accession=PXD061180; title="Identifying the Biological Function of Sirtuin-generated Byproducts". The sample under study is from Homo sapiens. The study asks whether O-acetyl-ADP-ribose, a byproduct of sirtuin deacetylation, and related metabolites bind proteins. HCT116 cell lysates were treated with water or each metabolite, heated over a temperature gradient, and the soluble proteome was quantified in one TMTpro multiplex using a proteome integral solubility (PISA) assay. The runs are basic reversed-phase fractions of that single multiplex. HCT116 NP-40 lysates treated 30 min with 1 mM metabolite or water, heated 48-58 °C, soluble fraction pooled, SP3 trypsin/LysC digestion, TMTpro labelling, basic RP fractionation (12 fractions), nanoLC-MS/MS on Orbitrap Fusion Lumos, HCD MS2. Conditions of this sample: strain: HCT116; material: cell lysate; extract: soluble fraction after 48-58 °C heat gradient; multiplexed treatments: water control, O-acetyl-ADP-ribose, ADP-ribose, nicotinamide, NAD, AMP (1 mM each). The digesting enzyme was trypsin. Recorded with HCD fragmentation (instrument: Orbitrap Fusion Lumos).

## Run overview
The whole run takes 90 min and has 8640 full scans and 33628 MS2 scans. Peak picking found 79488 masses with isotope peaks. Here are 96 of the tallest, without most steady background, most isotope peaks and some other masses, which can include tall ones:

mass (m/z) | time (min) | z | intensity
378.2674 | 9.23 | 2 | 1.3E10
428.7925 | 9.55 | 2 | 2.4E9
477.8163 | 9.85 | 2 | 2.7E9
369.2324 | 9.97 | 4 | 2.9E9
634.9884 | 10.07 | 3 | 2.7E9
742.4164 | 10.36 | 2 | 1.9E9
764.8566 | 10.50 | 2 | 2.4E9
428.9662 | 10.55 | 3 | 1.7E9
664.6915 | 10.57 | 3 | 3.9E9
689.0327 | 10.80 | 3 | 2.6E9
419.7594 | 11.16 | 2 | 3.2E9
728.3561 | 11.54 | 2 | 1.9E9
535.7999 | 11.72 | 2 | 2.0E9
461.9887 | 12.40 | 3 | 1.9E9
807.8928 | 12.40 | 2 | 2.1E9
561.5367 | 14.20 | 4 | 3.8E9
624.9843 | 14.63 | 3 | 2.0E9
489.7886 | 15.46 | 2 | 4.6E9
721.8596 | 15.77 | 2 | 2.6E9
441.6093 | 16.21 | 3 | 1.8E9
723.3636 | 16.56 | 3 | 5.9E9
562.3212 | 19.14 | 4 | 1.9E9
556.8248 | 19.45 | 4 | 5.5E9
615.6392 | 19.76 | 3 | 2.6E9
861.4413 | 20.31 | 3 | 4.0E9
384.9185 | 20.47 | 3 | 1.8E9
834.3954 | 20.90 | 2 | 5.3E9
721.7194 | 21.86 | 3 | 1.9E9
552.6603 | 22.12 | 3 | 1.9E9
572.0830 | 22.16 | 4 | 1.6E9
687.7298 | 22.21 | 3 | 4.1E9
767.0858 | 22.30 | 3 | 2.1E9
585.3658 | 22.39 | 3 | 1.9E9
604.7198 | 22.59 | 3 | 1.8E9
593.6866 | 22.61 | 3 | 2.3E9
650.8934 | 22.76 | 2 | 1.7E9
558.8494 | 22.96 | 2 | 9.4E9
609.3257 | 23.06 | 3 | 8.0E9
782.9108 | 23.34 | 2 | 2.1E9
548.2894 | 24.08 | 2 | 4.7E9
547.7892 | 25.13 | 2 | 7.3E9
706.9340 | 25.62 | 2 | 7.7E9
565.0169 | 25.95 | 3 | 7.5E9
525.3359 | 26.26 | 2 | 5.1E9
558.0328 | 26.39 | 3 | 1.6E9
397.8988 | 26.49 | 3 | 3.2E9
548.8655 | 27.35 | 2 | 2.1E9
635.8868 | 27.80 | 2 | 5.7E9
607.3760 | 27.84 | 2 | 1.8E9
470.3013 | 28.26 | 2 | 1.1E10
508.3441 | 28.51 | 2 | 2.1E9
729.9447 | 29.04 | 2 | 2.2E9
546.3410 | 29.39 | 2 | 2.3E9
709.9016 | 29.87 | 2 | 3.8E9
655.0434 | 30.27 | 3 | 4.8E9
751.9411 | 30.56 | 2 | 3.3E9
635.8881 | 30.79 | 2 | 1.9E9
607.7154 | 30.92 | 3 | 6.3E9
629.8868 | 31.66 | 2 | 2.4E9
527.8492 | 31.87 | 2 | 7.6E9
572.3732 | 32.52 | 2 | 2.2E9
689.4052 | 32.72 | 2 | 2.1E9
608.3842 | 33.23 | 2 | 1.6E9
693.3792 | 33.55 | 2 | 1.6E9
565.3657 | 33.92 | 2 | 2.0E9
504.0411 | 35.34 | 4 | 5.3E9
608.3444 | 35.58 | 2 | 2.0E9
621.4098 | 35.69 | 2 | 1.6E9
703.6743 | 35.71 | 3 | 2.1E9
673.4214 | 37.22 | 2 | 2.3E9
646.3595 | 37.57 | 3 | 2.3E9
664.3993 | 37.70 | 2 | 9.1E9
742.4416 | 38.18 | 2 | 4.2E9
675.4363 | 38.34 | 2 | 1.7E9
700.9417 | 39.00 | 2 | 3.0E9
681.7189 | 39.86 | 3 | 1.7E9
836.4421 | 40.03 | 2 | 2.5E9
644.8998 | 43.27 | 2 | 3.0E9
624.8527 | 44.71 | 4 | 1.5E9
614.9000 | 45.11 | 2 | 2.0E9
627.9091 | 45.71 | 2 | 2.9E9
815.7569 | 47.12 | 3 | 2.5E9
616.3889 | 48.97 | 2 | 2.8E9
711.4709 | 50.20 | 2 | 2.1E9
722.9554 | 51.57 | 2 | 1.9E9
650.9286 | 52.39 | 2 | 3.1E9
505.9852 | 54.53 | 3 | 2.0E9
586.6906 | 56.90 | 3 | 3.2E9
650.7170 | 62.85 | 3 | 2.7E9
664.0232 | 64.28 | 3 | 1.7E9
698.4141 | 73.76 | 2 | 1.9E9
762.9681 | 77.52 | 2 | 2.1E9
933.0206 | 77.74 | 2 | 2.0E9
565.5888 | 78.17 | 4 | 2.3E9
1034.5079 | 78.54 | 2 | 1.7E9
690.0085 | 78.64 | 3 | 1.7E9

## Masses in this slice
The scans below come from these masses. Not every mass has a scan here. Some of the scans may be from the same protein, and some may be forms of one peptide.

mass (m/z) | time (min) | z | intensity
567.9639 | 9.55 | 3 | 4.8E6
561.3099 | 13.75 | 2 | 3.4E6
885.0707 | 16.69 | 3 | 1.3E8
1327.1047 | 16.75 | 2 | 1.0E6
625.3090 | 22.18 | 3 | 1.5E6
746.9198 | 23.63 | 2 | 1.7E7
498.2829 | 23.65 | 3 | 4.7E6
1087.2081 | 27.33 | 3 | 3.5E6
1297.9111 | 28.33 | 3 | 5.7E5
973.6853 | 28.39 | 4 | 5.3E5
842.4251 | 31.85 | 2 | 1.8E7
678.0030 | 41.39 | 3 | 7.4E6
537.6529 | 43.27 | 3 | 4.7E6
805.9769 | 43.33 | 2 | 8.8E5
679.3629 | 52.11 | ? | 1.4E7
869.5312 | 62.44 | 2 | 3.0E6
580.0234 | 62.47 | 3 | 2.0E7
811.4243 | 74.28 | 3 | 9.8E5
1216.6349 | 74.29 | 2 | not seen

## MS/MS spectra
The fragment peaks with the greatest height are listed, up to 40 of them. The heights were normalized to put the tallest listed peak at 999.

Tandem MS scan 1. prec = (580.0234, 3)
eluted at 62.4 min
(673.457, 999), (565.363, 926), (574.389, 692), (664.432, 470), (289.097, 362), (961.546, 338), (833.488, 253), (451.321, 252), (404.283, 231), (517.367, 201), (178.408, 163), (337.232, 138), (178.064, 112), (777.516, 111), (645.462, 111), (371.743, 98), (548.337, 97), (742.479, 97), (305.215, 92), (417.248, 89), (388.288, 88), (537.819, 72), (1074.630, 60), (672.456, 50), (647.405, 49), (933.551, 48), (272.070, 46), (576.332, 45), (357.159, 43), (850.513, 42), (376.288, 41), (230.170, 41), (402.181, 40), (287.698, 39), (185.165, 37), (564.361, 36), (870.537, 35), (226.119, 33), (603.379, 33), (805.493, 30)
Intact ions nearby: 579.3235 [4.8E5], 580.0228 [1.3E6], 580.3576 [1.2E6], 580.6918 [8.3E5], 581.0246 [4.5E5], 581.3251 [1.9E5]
Top candidate: [+304.2071]-VIGVC[+57.0215]QLVNK[+304.2071] (0.99)
Source protein: cGMP-specific 3',5'-cyclic phosphodiesterase (PDE5A, O76074)
Marked peaks:
- int(C[+57.0215]Q), 289.097
- intact tag, 305.215
- a1, 376.288
- int(C[+57.0215]QL), 402.181
- b1, 404.283
- y1, 451.321
- b2, 517.367
- y2-NH3, 548.337
- y2, 565.363
- b3, 574.389
- a4, 645.462
- y3-NH3, 647.405
- y3, 664.432
- b4, 673.457
- y4, 777.516
- a5, 805.493
- b5, 833.488
- a6, 933.551
- b6, 961.546
- b7, 1074.630

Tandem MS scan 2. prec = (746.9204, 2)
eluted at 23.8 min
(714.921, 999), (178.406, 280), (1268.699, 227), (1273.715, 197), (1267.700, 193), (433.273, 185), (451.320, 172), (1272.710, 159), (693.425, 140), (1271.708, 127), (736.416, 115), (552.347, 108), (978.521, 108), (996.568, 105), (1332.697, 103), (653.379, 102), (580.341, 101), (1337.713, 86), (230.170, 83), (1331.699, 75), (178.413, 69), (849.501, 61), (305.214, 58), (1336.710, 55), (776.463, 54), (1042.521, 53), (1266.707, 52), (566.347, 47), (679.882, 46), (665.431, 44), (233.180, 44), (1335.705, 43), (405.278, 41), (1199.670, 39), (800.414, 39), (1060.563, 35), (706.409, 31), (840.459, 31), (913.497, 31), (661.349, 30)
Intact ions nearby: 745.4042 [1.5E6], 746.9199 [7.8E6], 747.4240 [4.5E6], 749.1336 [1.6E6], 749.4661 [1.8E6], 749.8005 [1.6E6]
Top candidate: [+304.2071]-QFLM[+15.9949]SDK[+304.2071] (0.99)
Source protein: Beta-arrestin-1 (ARRB1, P49407)
Marked peaks:
- intact tag, 305.214
- a1, 405.278
- b1, 433.273
- y1, 451.320
- a2, 552.347
- y2, 566.347
- b2, 580.341
- y3, 653.379
- a3, 665.431
- b3, 693.425
- p-CH4SO^2, 714.921
- y4-CH4SO, 736.416
- b4-CH4SO, 776.463
- y4, 800.414
- b4, 840.459
- y5-CH4SO, 849.501
- y5, 913.497
- b6-CH4SO, 978.521
- y6-CH4SO, 996.568
- b6, 1042.521
- y6, 1060.563

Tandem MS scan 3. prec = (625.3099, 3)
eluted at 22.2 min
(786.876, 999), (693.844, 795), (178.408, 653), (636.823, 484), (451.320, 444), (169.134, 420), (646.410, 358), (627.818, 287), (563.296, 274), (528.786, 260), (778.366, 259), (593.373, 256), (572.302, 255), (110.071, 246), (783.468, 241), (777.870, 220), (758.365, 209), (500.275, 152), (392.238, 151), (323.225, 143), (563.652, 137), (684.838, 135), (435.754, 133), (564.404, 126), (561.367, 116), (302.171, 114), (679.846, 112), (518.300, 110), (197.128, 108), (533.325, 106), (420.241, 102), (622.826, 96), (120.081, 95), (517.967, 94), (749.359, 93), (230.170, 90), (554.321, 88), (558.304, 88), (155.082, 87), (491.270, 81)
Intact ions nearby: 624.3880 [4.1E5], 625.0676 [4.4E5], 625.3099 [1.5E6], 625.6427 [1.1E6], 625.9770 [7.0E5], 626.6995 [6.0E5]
Top candidate: [+304.2071]-DLLHSEGSENEGPVS (0.99)
Source protein: Serine/threonine-protein phosphatase 4 regulatory subunit 2 (PPP4R2, Q9NY27)
Marked peaks:
- Imm-H, 110.071
- int(GP), 155.082
- int(PV-CO), 169.134
- int(PV), 197.128
- y3, 302.171
- b4^2, 392.238
- b1, 420.241
- b5^2, 435.754
- b6-H2O^2, 491.270
- b6^2, 500.275
- b7^2, 528.786
- b2, 533.325
- b8-H2O^2, 563.296
- b8^2, 572.302
- b9-H2O^2, 627.818
- b9^2, 636.823
- b3, 646.410
- b10-H2O^2, 684.838
- b10^2, 693.844
- b11-H2O^2, 749.359
- b11^2, 758.365
- b12-H2O^2, 777.870
- b12-NH3^2, 778.366
- b4, 783.468
- b12^2, 786.876

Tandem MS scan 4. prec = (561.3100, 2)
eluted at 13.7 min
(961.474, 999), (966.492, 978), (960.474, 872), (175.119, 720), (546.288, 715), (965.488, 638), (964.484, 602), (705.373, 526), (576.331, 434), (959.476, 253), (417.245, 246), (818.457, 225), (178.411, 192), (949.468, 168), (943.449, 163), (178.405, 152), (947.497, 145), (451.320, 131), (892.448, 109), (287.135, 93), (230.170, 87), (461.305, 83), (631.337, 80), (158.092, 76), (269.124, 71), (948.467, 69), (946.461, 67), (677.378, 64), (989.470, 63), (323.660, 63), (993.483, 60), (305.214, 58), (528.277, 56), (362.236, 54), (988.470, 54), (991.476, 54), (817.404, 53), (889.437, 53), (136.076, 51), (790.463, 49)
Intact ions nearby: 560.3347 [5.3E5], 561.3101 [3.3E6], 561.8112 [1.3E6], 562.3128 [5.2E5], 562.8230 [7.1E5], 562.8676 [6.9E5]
Top candidate: [+304.2071]-GVDELER (0.99)
Source protein: Transcription elongation factor A protein-like 8 (TCEAL8, Q8IYN2)
Marked peaks:
- y1-NH3, 158.092
- y1, 175.119
- y2-NH3, 287.135
- intact tag, 305.214
- b1, 362.236
- y3, 417.245
- b2, 461.305
- y4-H2O, 528.277
- y4, 546.288
- b3, 576.331
- a4, 677.378
- b4, 705.373
- a5, 790.463
- b5, 818.457
- b6, 947.497

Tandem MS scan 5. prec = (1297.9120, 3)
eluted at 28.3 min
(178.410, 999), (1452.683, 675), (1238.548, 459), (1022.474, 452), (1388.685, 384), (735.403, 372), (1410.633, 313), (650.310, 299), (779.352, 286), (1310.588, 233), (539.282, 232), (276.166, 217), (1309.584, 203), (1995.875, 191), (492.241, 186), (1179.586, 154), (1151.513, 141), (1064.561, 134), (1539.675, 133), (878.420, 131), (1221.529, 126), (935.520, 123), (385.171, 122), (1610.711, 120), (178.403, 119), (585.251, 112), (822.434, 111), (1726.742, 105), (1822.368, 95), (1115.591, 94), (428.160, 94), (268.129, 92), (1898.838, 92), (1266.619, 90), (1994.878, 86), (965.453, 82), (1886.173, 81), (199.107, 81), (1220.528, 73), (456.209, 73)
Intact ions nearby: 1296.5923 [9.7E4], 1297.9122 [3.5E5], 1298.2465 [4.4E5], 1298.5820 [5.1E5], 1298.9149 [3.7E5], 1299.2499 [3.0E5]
Top candidate: [+304.2071]-SM[+15.9949]PVSLEDSGEPTSC[+57.0215]PATDAETASEGSVESASETR (0.99)
Source protein: Death-inducer obliterator 1 (DIDO1, Q9BTC0)
Marked peaks:
- int(PT), 199.107
- y2, 276.166
- int(GEPT), 385.171
- int(PATDA), 456.209
- y4, 492.241
- b2, 539.282
- int(PATDAE), 585.251
- y6, 650.310
- b4, 735.403
- y7, 779.352
- b5, 822.434
- y8, 878.420
- b6, 935.520
- y9, 965.453
- y10, 1022.474
- b7, 1064.561
- b8-CH4SO, 1115.591
- y11, 1151.513
- b8, 1179.586
- y24^2, 1220.528
- y12-NH3, 1221.529
- y12, 1238.548
- b9, 1266.619
- y13, 1309.584
- y13+i, 1310.588
- b11-CH4SO, 1388.685
- y14, 1410.633
- b11, 1452.683
- y15, 1539.675
- y16, 1610.711

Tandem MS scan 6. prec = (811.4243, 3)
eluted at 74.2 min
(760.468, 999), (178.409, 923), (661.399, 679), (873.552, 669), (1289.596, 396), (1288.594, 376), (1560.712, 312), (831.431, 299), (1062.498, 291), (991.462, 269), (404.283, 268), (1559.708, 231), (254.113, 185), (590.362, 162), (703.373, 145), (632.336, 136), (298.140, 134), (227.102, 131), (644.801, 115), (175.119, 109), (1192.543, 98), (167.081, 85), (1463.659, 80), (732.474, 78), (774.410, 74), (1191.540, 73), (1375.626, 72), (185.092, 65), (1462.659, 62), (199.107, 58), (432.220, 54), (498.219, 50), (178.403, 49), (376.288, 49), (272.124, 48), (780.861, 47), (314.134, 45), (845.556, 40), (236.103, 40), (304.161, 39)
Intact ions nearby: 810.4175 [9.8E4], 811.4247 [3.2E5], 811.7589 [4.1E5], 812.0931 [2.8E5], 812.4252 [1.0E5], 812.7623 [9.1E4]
Top candidate: [+304.2071]-VWAVLPSSPEAC[+57.0215]GAASLQER (0.99)
Source protein: Iron-sulfur cluster assembly factor IBA57, mitochondrial (IBA57, Q5T440)
Marked peaks:
- int(PS-H2O), 167.081
- y1, 175.119
- int(PS), 185.092
- int(PE-CO), 199.107
- int(PE), 227.102
- int(PSS-H2O), 254.113
- int(PSS), 272.124
- int(PEA), 298.140
- y2, 304.161
- int(SPE), 314.134
- a1, 376.288
- b1, 404.283
- y3, 432.220
- int(PSSPE), 498.219
- b2, 590.362
- y5, 632.336
- y12^2, 644.801
- b3, 661.399
- y6, 703.373
- a4, 732.474
- b4, 760.468
- y7, 774.410
- y8, 831.431
- a5, 845.556
- b5, 873.552
- y9, 991.462
- y10, 1062.498
- y11, 1191.540
- y11+i, 1192.543
- y12, 1288.594
- y12+i, 1289.596
- y13, 1375.626
- y14, 1462.659
- y14+i, 1463.659
- y15, 1559.708
- y15+i, 1560.712

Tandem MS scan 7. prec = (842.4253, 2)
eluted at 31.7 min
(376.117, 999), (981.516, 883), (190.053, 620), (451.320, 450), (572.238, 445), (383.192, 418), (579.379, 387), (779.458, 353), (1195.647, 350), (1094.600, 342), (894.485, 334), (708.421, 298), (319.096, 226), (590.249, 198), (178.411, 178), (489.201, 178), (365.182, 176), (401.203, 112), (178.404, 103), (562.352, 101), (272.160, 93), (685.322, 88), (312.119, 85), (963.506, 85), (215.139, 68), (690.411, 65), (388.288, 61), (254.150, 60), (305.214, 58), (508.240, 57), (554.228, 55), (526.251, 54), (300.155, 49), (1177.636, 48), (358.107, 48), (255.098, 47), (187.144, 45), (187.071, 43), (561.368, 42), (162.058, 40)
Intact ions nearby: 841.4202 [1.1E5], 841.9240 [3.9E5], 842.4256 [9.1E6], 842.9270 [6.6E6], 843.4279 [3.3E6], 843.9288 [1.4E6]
Top candidate: [+42.0106]-M[+15.9949]EGLTLSDAEQK[+304.2071] (0.99)
Source protein: RalBP1-associated Eps domain-containing protein 1 (REPS1, Q96D71)
Marked peaks:
- a1, 162.058
- int(EG), 187.071
- int(LT-CO), 187.144
- b1, 190.053
- int(LT), 215.139
- int(GLT-H2O), 254.150
- b2-CH4SO, 255.098
- int(GLT), 272.160
- int(EGL), 300.155
- intact tag, 305.214
- b3-CH4SO, 312.119
- b2, 319.096
- b3-H2O, 358.107
- b3, 376.117
- int(EGLT), 401.203
- y1, 451.320
- b4, 489.201
- b5-CH4SO, 526.251
- y2-H2O, 561.368
- y2-NH3, 562.352
- b5-H2O, 572.238
- y2, 579.379
- b5, 590.249
- b6-H2O, 685.322
- y3-H2O, 690.411
- y3, 708.421
- y4, 779.458
- y5, 894.485
- y6-H2O, 963.506
- y6, 981.516
- y7, 1094.600
- y8-H2O, 1177.636
- y8, 1195.647

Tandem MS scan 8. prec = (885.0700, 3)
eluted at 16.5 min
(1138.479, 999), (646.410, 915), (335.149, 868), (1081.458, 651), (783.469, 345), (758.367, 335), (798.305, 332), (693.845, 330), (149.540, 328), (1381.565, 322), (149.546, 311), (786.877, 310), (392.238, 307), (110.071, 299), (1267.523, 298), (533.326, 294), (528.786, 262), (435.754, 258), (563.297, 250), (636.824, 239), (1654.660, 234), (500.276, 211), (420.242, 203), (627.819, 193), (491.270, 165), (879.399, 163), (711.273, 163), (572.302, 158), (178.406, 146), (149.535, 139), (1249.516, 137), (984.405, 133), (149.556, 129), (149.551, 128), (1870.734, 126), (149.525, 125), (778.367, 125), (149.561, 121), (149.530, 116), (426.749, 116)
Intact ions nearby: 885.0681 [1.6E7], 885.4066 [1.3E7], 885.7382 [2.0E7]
Relative to scan 3, this peptide measures about 779.28 Da heavier. Shared peaks include scan 3's b5^2, b6^2, b7^2, b8^2, b9^2, b10^2, b11^2 and b12^2. Shifted by that mass: that scan's y3 to 1081.458 (y10 here).
Top candidate: [+304.2071]-DLLHSEGSENEGPVSSSSSDC[+57.0215]R (0.99)
Source protein: Serine/threonine-protein phosphatase 4 regulatory subunit 2 (PPP4R2, Q9NY27)
Marked peaks:
- Imm-H, 110.071
- y2, 335.149
- b4^2, 392.238
- b1, 420.242
- b5-H2O^2, 426.749
- b5^2, 435.754
- b6-H2O^2, 491.270
- b6^2, 500.276
- b7^2, 528.786
- b2, 533.326
- b8-H2O^2, 563.297
- b8^2, 572.302
- b9-H2O^2, 627.819
- b9^2, 636.824
- b3, 646.410
- b10^2, 693.845
- y6, 711.273
- b11^2, 758.367
- b12-NH3^2, 778.367
- b4, 783.469
- b12^2, 786.877
- y7, 798.305
- p-NH3^3, 879.399
- y9, 984.405
- y10, 1081.458
- y11, 1138.479
- y12-H2O, 1249.516
- y12, 1267.523
- y13, 1381.565
- y16, 1654.660
- y18, 1870.734

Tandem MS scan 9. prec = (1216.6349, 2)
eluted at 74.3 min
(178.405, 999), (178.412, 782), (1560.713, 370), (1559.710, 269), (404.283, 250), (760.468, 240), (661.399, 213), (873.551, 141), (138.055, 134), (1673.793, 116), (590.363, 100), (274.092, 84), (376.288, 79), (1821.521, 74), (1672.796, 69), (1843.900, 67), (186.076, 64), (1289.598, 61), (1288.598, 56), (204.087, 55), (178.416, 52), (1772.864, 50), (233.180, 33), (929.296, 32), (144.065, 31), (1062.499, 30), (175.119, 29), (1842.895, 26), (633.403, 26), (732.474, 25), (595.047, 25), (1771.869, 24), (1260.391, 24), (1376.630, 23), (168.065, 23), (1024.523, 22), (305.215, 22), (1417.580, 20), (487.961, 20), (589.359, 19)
The same neutral mass as scan 6, in a different charge state and at about the same time. The peaks in common include scan 6's b2, b3, b4, b5, y1, y10, y12 and y15.
Top candidate: [+304.2071]-VWAVLPSSPEAC[+57.0215]GAASLQER (0.90)
Source protein: Iron-sulfur cluster assembly factor IBA57, mitochondrial (IBA57, Q5T440)
Marked peaks:
- y1, 175.119
- intact tag, 305.215
- a1, 376.288
- b1, 404.283
- b2, 590.363
- a3, 633.403
- b3, 661.399
- a4, 732.474
- b4, 760.468
- b5, 873.551
- y10, 1062.499
- y12, 1288.598
- y12+i, 1289.598
- y15, 1559.710
- y15+i, 1560.713
- y16, 1672.796
- y16+i, 1673.793
- y17, 1771.869
- y17+i, 1772.864
- y18, 1842.895

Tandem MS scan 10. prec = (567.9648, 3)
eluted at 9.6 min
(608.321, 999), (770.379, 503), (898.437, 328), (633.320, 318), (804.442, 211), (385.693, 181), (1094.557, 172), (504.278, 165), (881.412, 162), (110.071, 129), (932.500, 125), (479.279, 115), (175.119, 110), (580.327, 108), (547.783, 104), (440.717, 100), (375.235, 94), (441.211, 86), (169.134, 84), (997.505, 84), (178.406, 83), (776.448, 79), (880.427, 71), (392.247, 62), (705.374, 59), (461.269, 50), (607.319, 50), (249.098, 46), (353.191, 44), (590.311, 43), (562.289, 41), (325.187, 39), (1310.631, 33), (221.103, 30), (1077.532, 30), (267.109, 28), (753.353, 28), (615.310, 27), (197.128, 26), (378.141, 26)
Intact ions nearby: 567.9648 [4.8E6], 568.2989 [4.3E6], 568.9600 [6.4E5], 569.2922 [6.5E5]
Top candidate: [+304.2071]-SSEPVQHEESIR (0.99)
Source protein: Tight junction protein 2 (TJP2, Q9UDY2)
Marked peaks:
- Imm-H, 110.071
- int(PV-CO), 169.134
- y1, 175.119
- int(PV), 197.128
- int(HE-H2O), 249.098
- int(HE), 267.109
- int(PVQ), 325.187
- y3, 375.235
- y6^2, 385.693
- b1, 392.247
- y7-H2O^2, 440.717
- y7-NH3^2, 441.211
- b2-H2O, 461.269
- b2, 479.279
- y4, 504.278
- y9^2, 547.783
- p-NH3^3, 562.289
- a3, 580.327
- b3-H2O, 590.311
- b3, 608.321
- y5-H2O, 615.310
- y5, 633.320
- b4, 705.374
- y6-NH3, 753.353
- y6, 770.379
- a5, 776.448
- b5, 804.442
- y7-H2O, 880.427
- y7-NH3, 881.412
- y7, 898.437
- b6, 932.500
- y8, 997.505
- y9-NH3, 1077.532
- y9, 1094.557
- y11, 1310.631

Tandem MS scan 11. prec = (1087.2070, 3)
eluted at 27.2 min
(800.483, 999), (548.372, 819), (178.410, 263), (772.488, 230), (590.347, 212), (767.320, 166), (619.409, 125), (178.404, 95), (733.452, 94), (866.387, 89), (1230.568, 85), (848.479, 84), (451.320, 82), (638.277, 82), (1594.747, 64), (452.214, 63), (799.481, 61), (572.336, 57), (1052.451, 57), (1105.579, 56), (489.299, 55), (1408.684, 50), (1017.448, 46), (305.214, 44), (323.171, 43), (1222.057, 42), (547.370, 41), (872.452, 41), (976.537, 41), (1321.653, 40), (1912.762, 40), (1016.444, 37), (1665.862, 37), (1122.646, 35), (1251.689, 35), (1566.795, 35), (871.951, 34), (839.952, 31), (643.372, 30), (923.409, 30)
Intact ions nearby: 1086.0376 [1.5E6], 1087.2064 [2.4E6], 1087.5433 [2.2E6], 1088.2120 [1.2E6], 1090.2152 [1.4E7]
Top candidate: [+304.2071]-PSTPIPPQEGEEVGESSEEQDNAPK[+304.2071] (0.99)
Source protein: Tight junction protein 2 (TJP2, Q9UDY2)
Marked peaks:
- intact tag, 305.214
- int(PPQ), 323.171
- y1, 451.320
- int(PPQE), 452.214
- b2, 489.299
- y2, 548.372
- b3-H2O, 572.336
- b3, 590.347
- y3, 619.409
- int(PPQEGE), 638.277
- y4, 733.452
- a5, 772.488
- b5, 800.483
- y5, 848.479
- y6, 976.537
- y7, 1105.579
- b8, 1122.646
- y20-NH3^2, 1222.057
- y20^2, 1230.568
- b9, 1251.689
- y9, 1321.653
- y10, 1408.684
- b12, 1566.795
- y12, 1594.747
- b13, 1665.862

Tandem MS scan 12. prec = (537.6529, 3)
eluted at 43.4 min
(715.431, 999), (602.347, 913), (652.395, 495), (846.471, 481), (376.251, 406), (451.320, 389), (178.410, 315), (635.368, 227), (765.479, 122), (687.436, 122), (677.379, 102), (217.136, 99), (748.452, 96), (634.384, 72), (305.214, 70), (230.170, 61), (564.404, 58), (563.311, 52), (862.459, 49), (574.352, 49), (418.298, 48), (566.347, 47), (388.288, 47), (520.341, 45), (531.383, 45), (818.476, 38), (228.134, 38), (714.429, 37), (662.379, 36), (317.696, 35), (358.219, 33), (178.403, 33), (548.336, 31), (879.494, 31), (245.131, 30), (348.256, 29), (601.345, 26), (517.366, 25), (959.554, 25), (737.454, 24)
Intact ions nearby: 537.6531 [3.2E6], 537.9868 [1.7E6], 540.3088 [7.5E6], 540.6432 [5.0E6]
Top candidate: [+304.2071]-APEIMLNSK[+304.2071] (0.99)
Source protein: Mitogen-activated protein kinase 1 (MAPK1, P28482) (or a close relative)
Marked peaks:
- int(IM-CO), 217.136
- int(LN), 228.134
- int(IM), 245.131
- intact tag, 305.214
- y3-H2O^2, 317.696
- a1, 348.256
- int(IML), 358.219
- b1, 376.251
- y1, 451.320
- y2-H2O, 520.341
- a3, 574.352
- b3, 602.347
- y3-H2O, 634.384
- y3-NH3, 635.368
- y3, 652.395
- a4, 687.436
- b4, 715.431
- y4-NH3, 748.452
- y4, 765.479
- a5, 818.476
- b5, 846.471
- y5-NH3, 879.494
- b6, 959.554

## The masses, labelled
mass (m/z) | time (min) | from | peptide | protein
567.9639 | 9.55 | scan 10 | [+304.2071]-SSEPVQHEESIR | TJP2
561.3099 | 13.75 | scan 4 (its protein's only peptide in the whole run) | [+304.2071]-GVDELER | TCEAL8 (rests on one peptide)
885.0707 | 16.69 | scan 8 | [+304.2071]-DLLHSEGSENEGPVSSSSSDC[+57.0215]R | PPP4R2
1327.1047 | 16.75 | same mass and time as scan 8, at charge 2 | [+304.2071]-DLLHSEGSENEGPVSSSSSDC[+57.0215]R | PPP4R2
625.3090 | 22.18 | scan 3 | [+304.2071]-DLLHSEGSENEGPVS | PPP4R2
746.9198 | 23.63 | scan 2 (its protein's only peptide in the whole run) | [+304.2071]-QFLM[+15.9949]SDK[+304.2071] | ARRB1 (rests on one peptide)
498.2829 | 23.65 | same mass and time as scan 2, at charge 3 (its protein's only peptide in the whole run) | [+304.2071]-QFLM[+15.9949]SDK[+304.2071] | ARRB1 (rests on one peptide)
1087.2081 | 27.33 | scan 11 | [+304.2071]-PSTPIPPQEGEEVGESSEEQDNAPK[+304.2071] | TJP2
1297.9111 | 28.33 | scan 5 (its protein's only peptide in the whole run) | [+304.2071]-SM[+15.9949]PVSLEDSGEPTSC[+57.0215]PATDAETASEGSVESASETR | DIDO1 (rests on one peptide)
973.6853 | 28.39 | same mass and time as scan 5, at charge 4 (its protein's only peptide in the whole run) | [+304.2071]-SM[+15.9949]PVSLEDSGEPTSC[+57.0215]PATDAETASEGSVESASETR | DIDO1 (rests on one peptide)
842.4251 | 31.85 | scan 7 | [+42.0106]-M[+15.9949]EGLTLSDAEQK[+304.2071] | REPS1
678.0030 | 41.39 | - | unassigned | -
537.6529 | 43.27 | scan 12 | [+304.2071]-APEIMLNSK[+304.2071] | MAPK1 (or a close relative)
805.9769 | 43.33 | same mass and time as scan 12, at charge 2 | [+304.2071]-APEIMLNSK[+304.2071] | MAPK1 (or a close relative)
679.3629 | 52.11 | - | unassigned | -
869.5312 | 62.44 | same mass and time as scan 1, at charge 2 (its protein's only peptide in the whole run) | [+304.2071]-VIGVC[+57.0215]QLVNK[+304.2071] | PDE5A (rests on one peptide)
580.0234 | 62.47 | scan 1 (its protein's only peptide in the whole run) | [+304.2071]-VIGVC[+57.0215]QLVNK[+304.2071] | PDE5A (rests on one peptide)
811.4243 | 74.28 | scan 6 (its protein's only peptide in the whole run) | [+304.2071]-VWAVLPSSPEAC[+57.0215]GAASLQER | IBA57 (rests on one peptide)
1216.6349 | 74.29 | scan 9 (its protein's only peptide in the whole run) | [+304.2071]-VWAVLPSSPEAC[+57.0215]GAASLQER | IBA57 (rests on one peptide)

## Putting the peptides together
- Scans 3 and 8: 2 peptides of Serine/threonine-protein phosphatase 4 regulatory subunit 2 (PPP4R2, Q9NY27). These scans cover residues 357-378 of its 417 residues.
- Scans 10 and 11: 2 peptides of Tight junction protein 2 (TJP2, Q9UDY2). These scans cover residues 952-963 and 1052-1076 of its 1190 residues.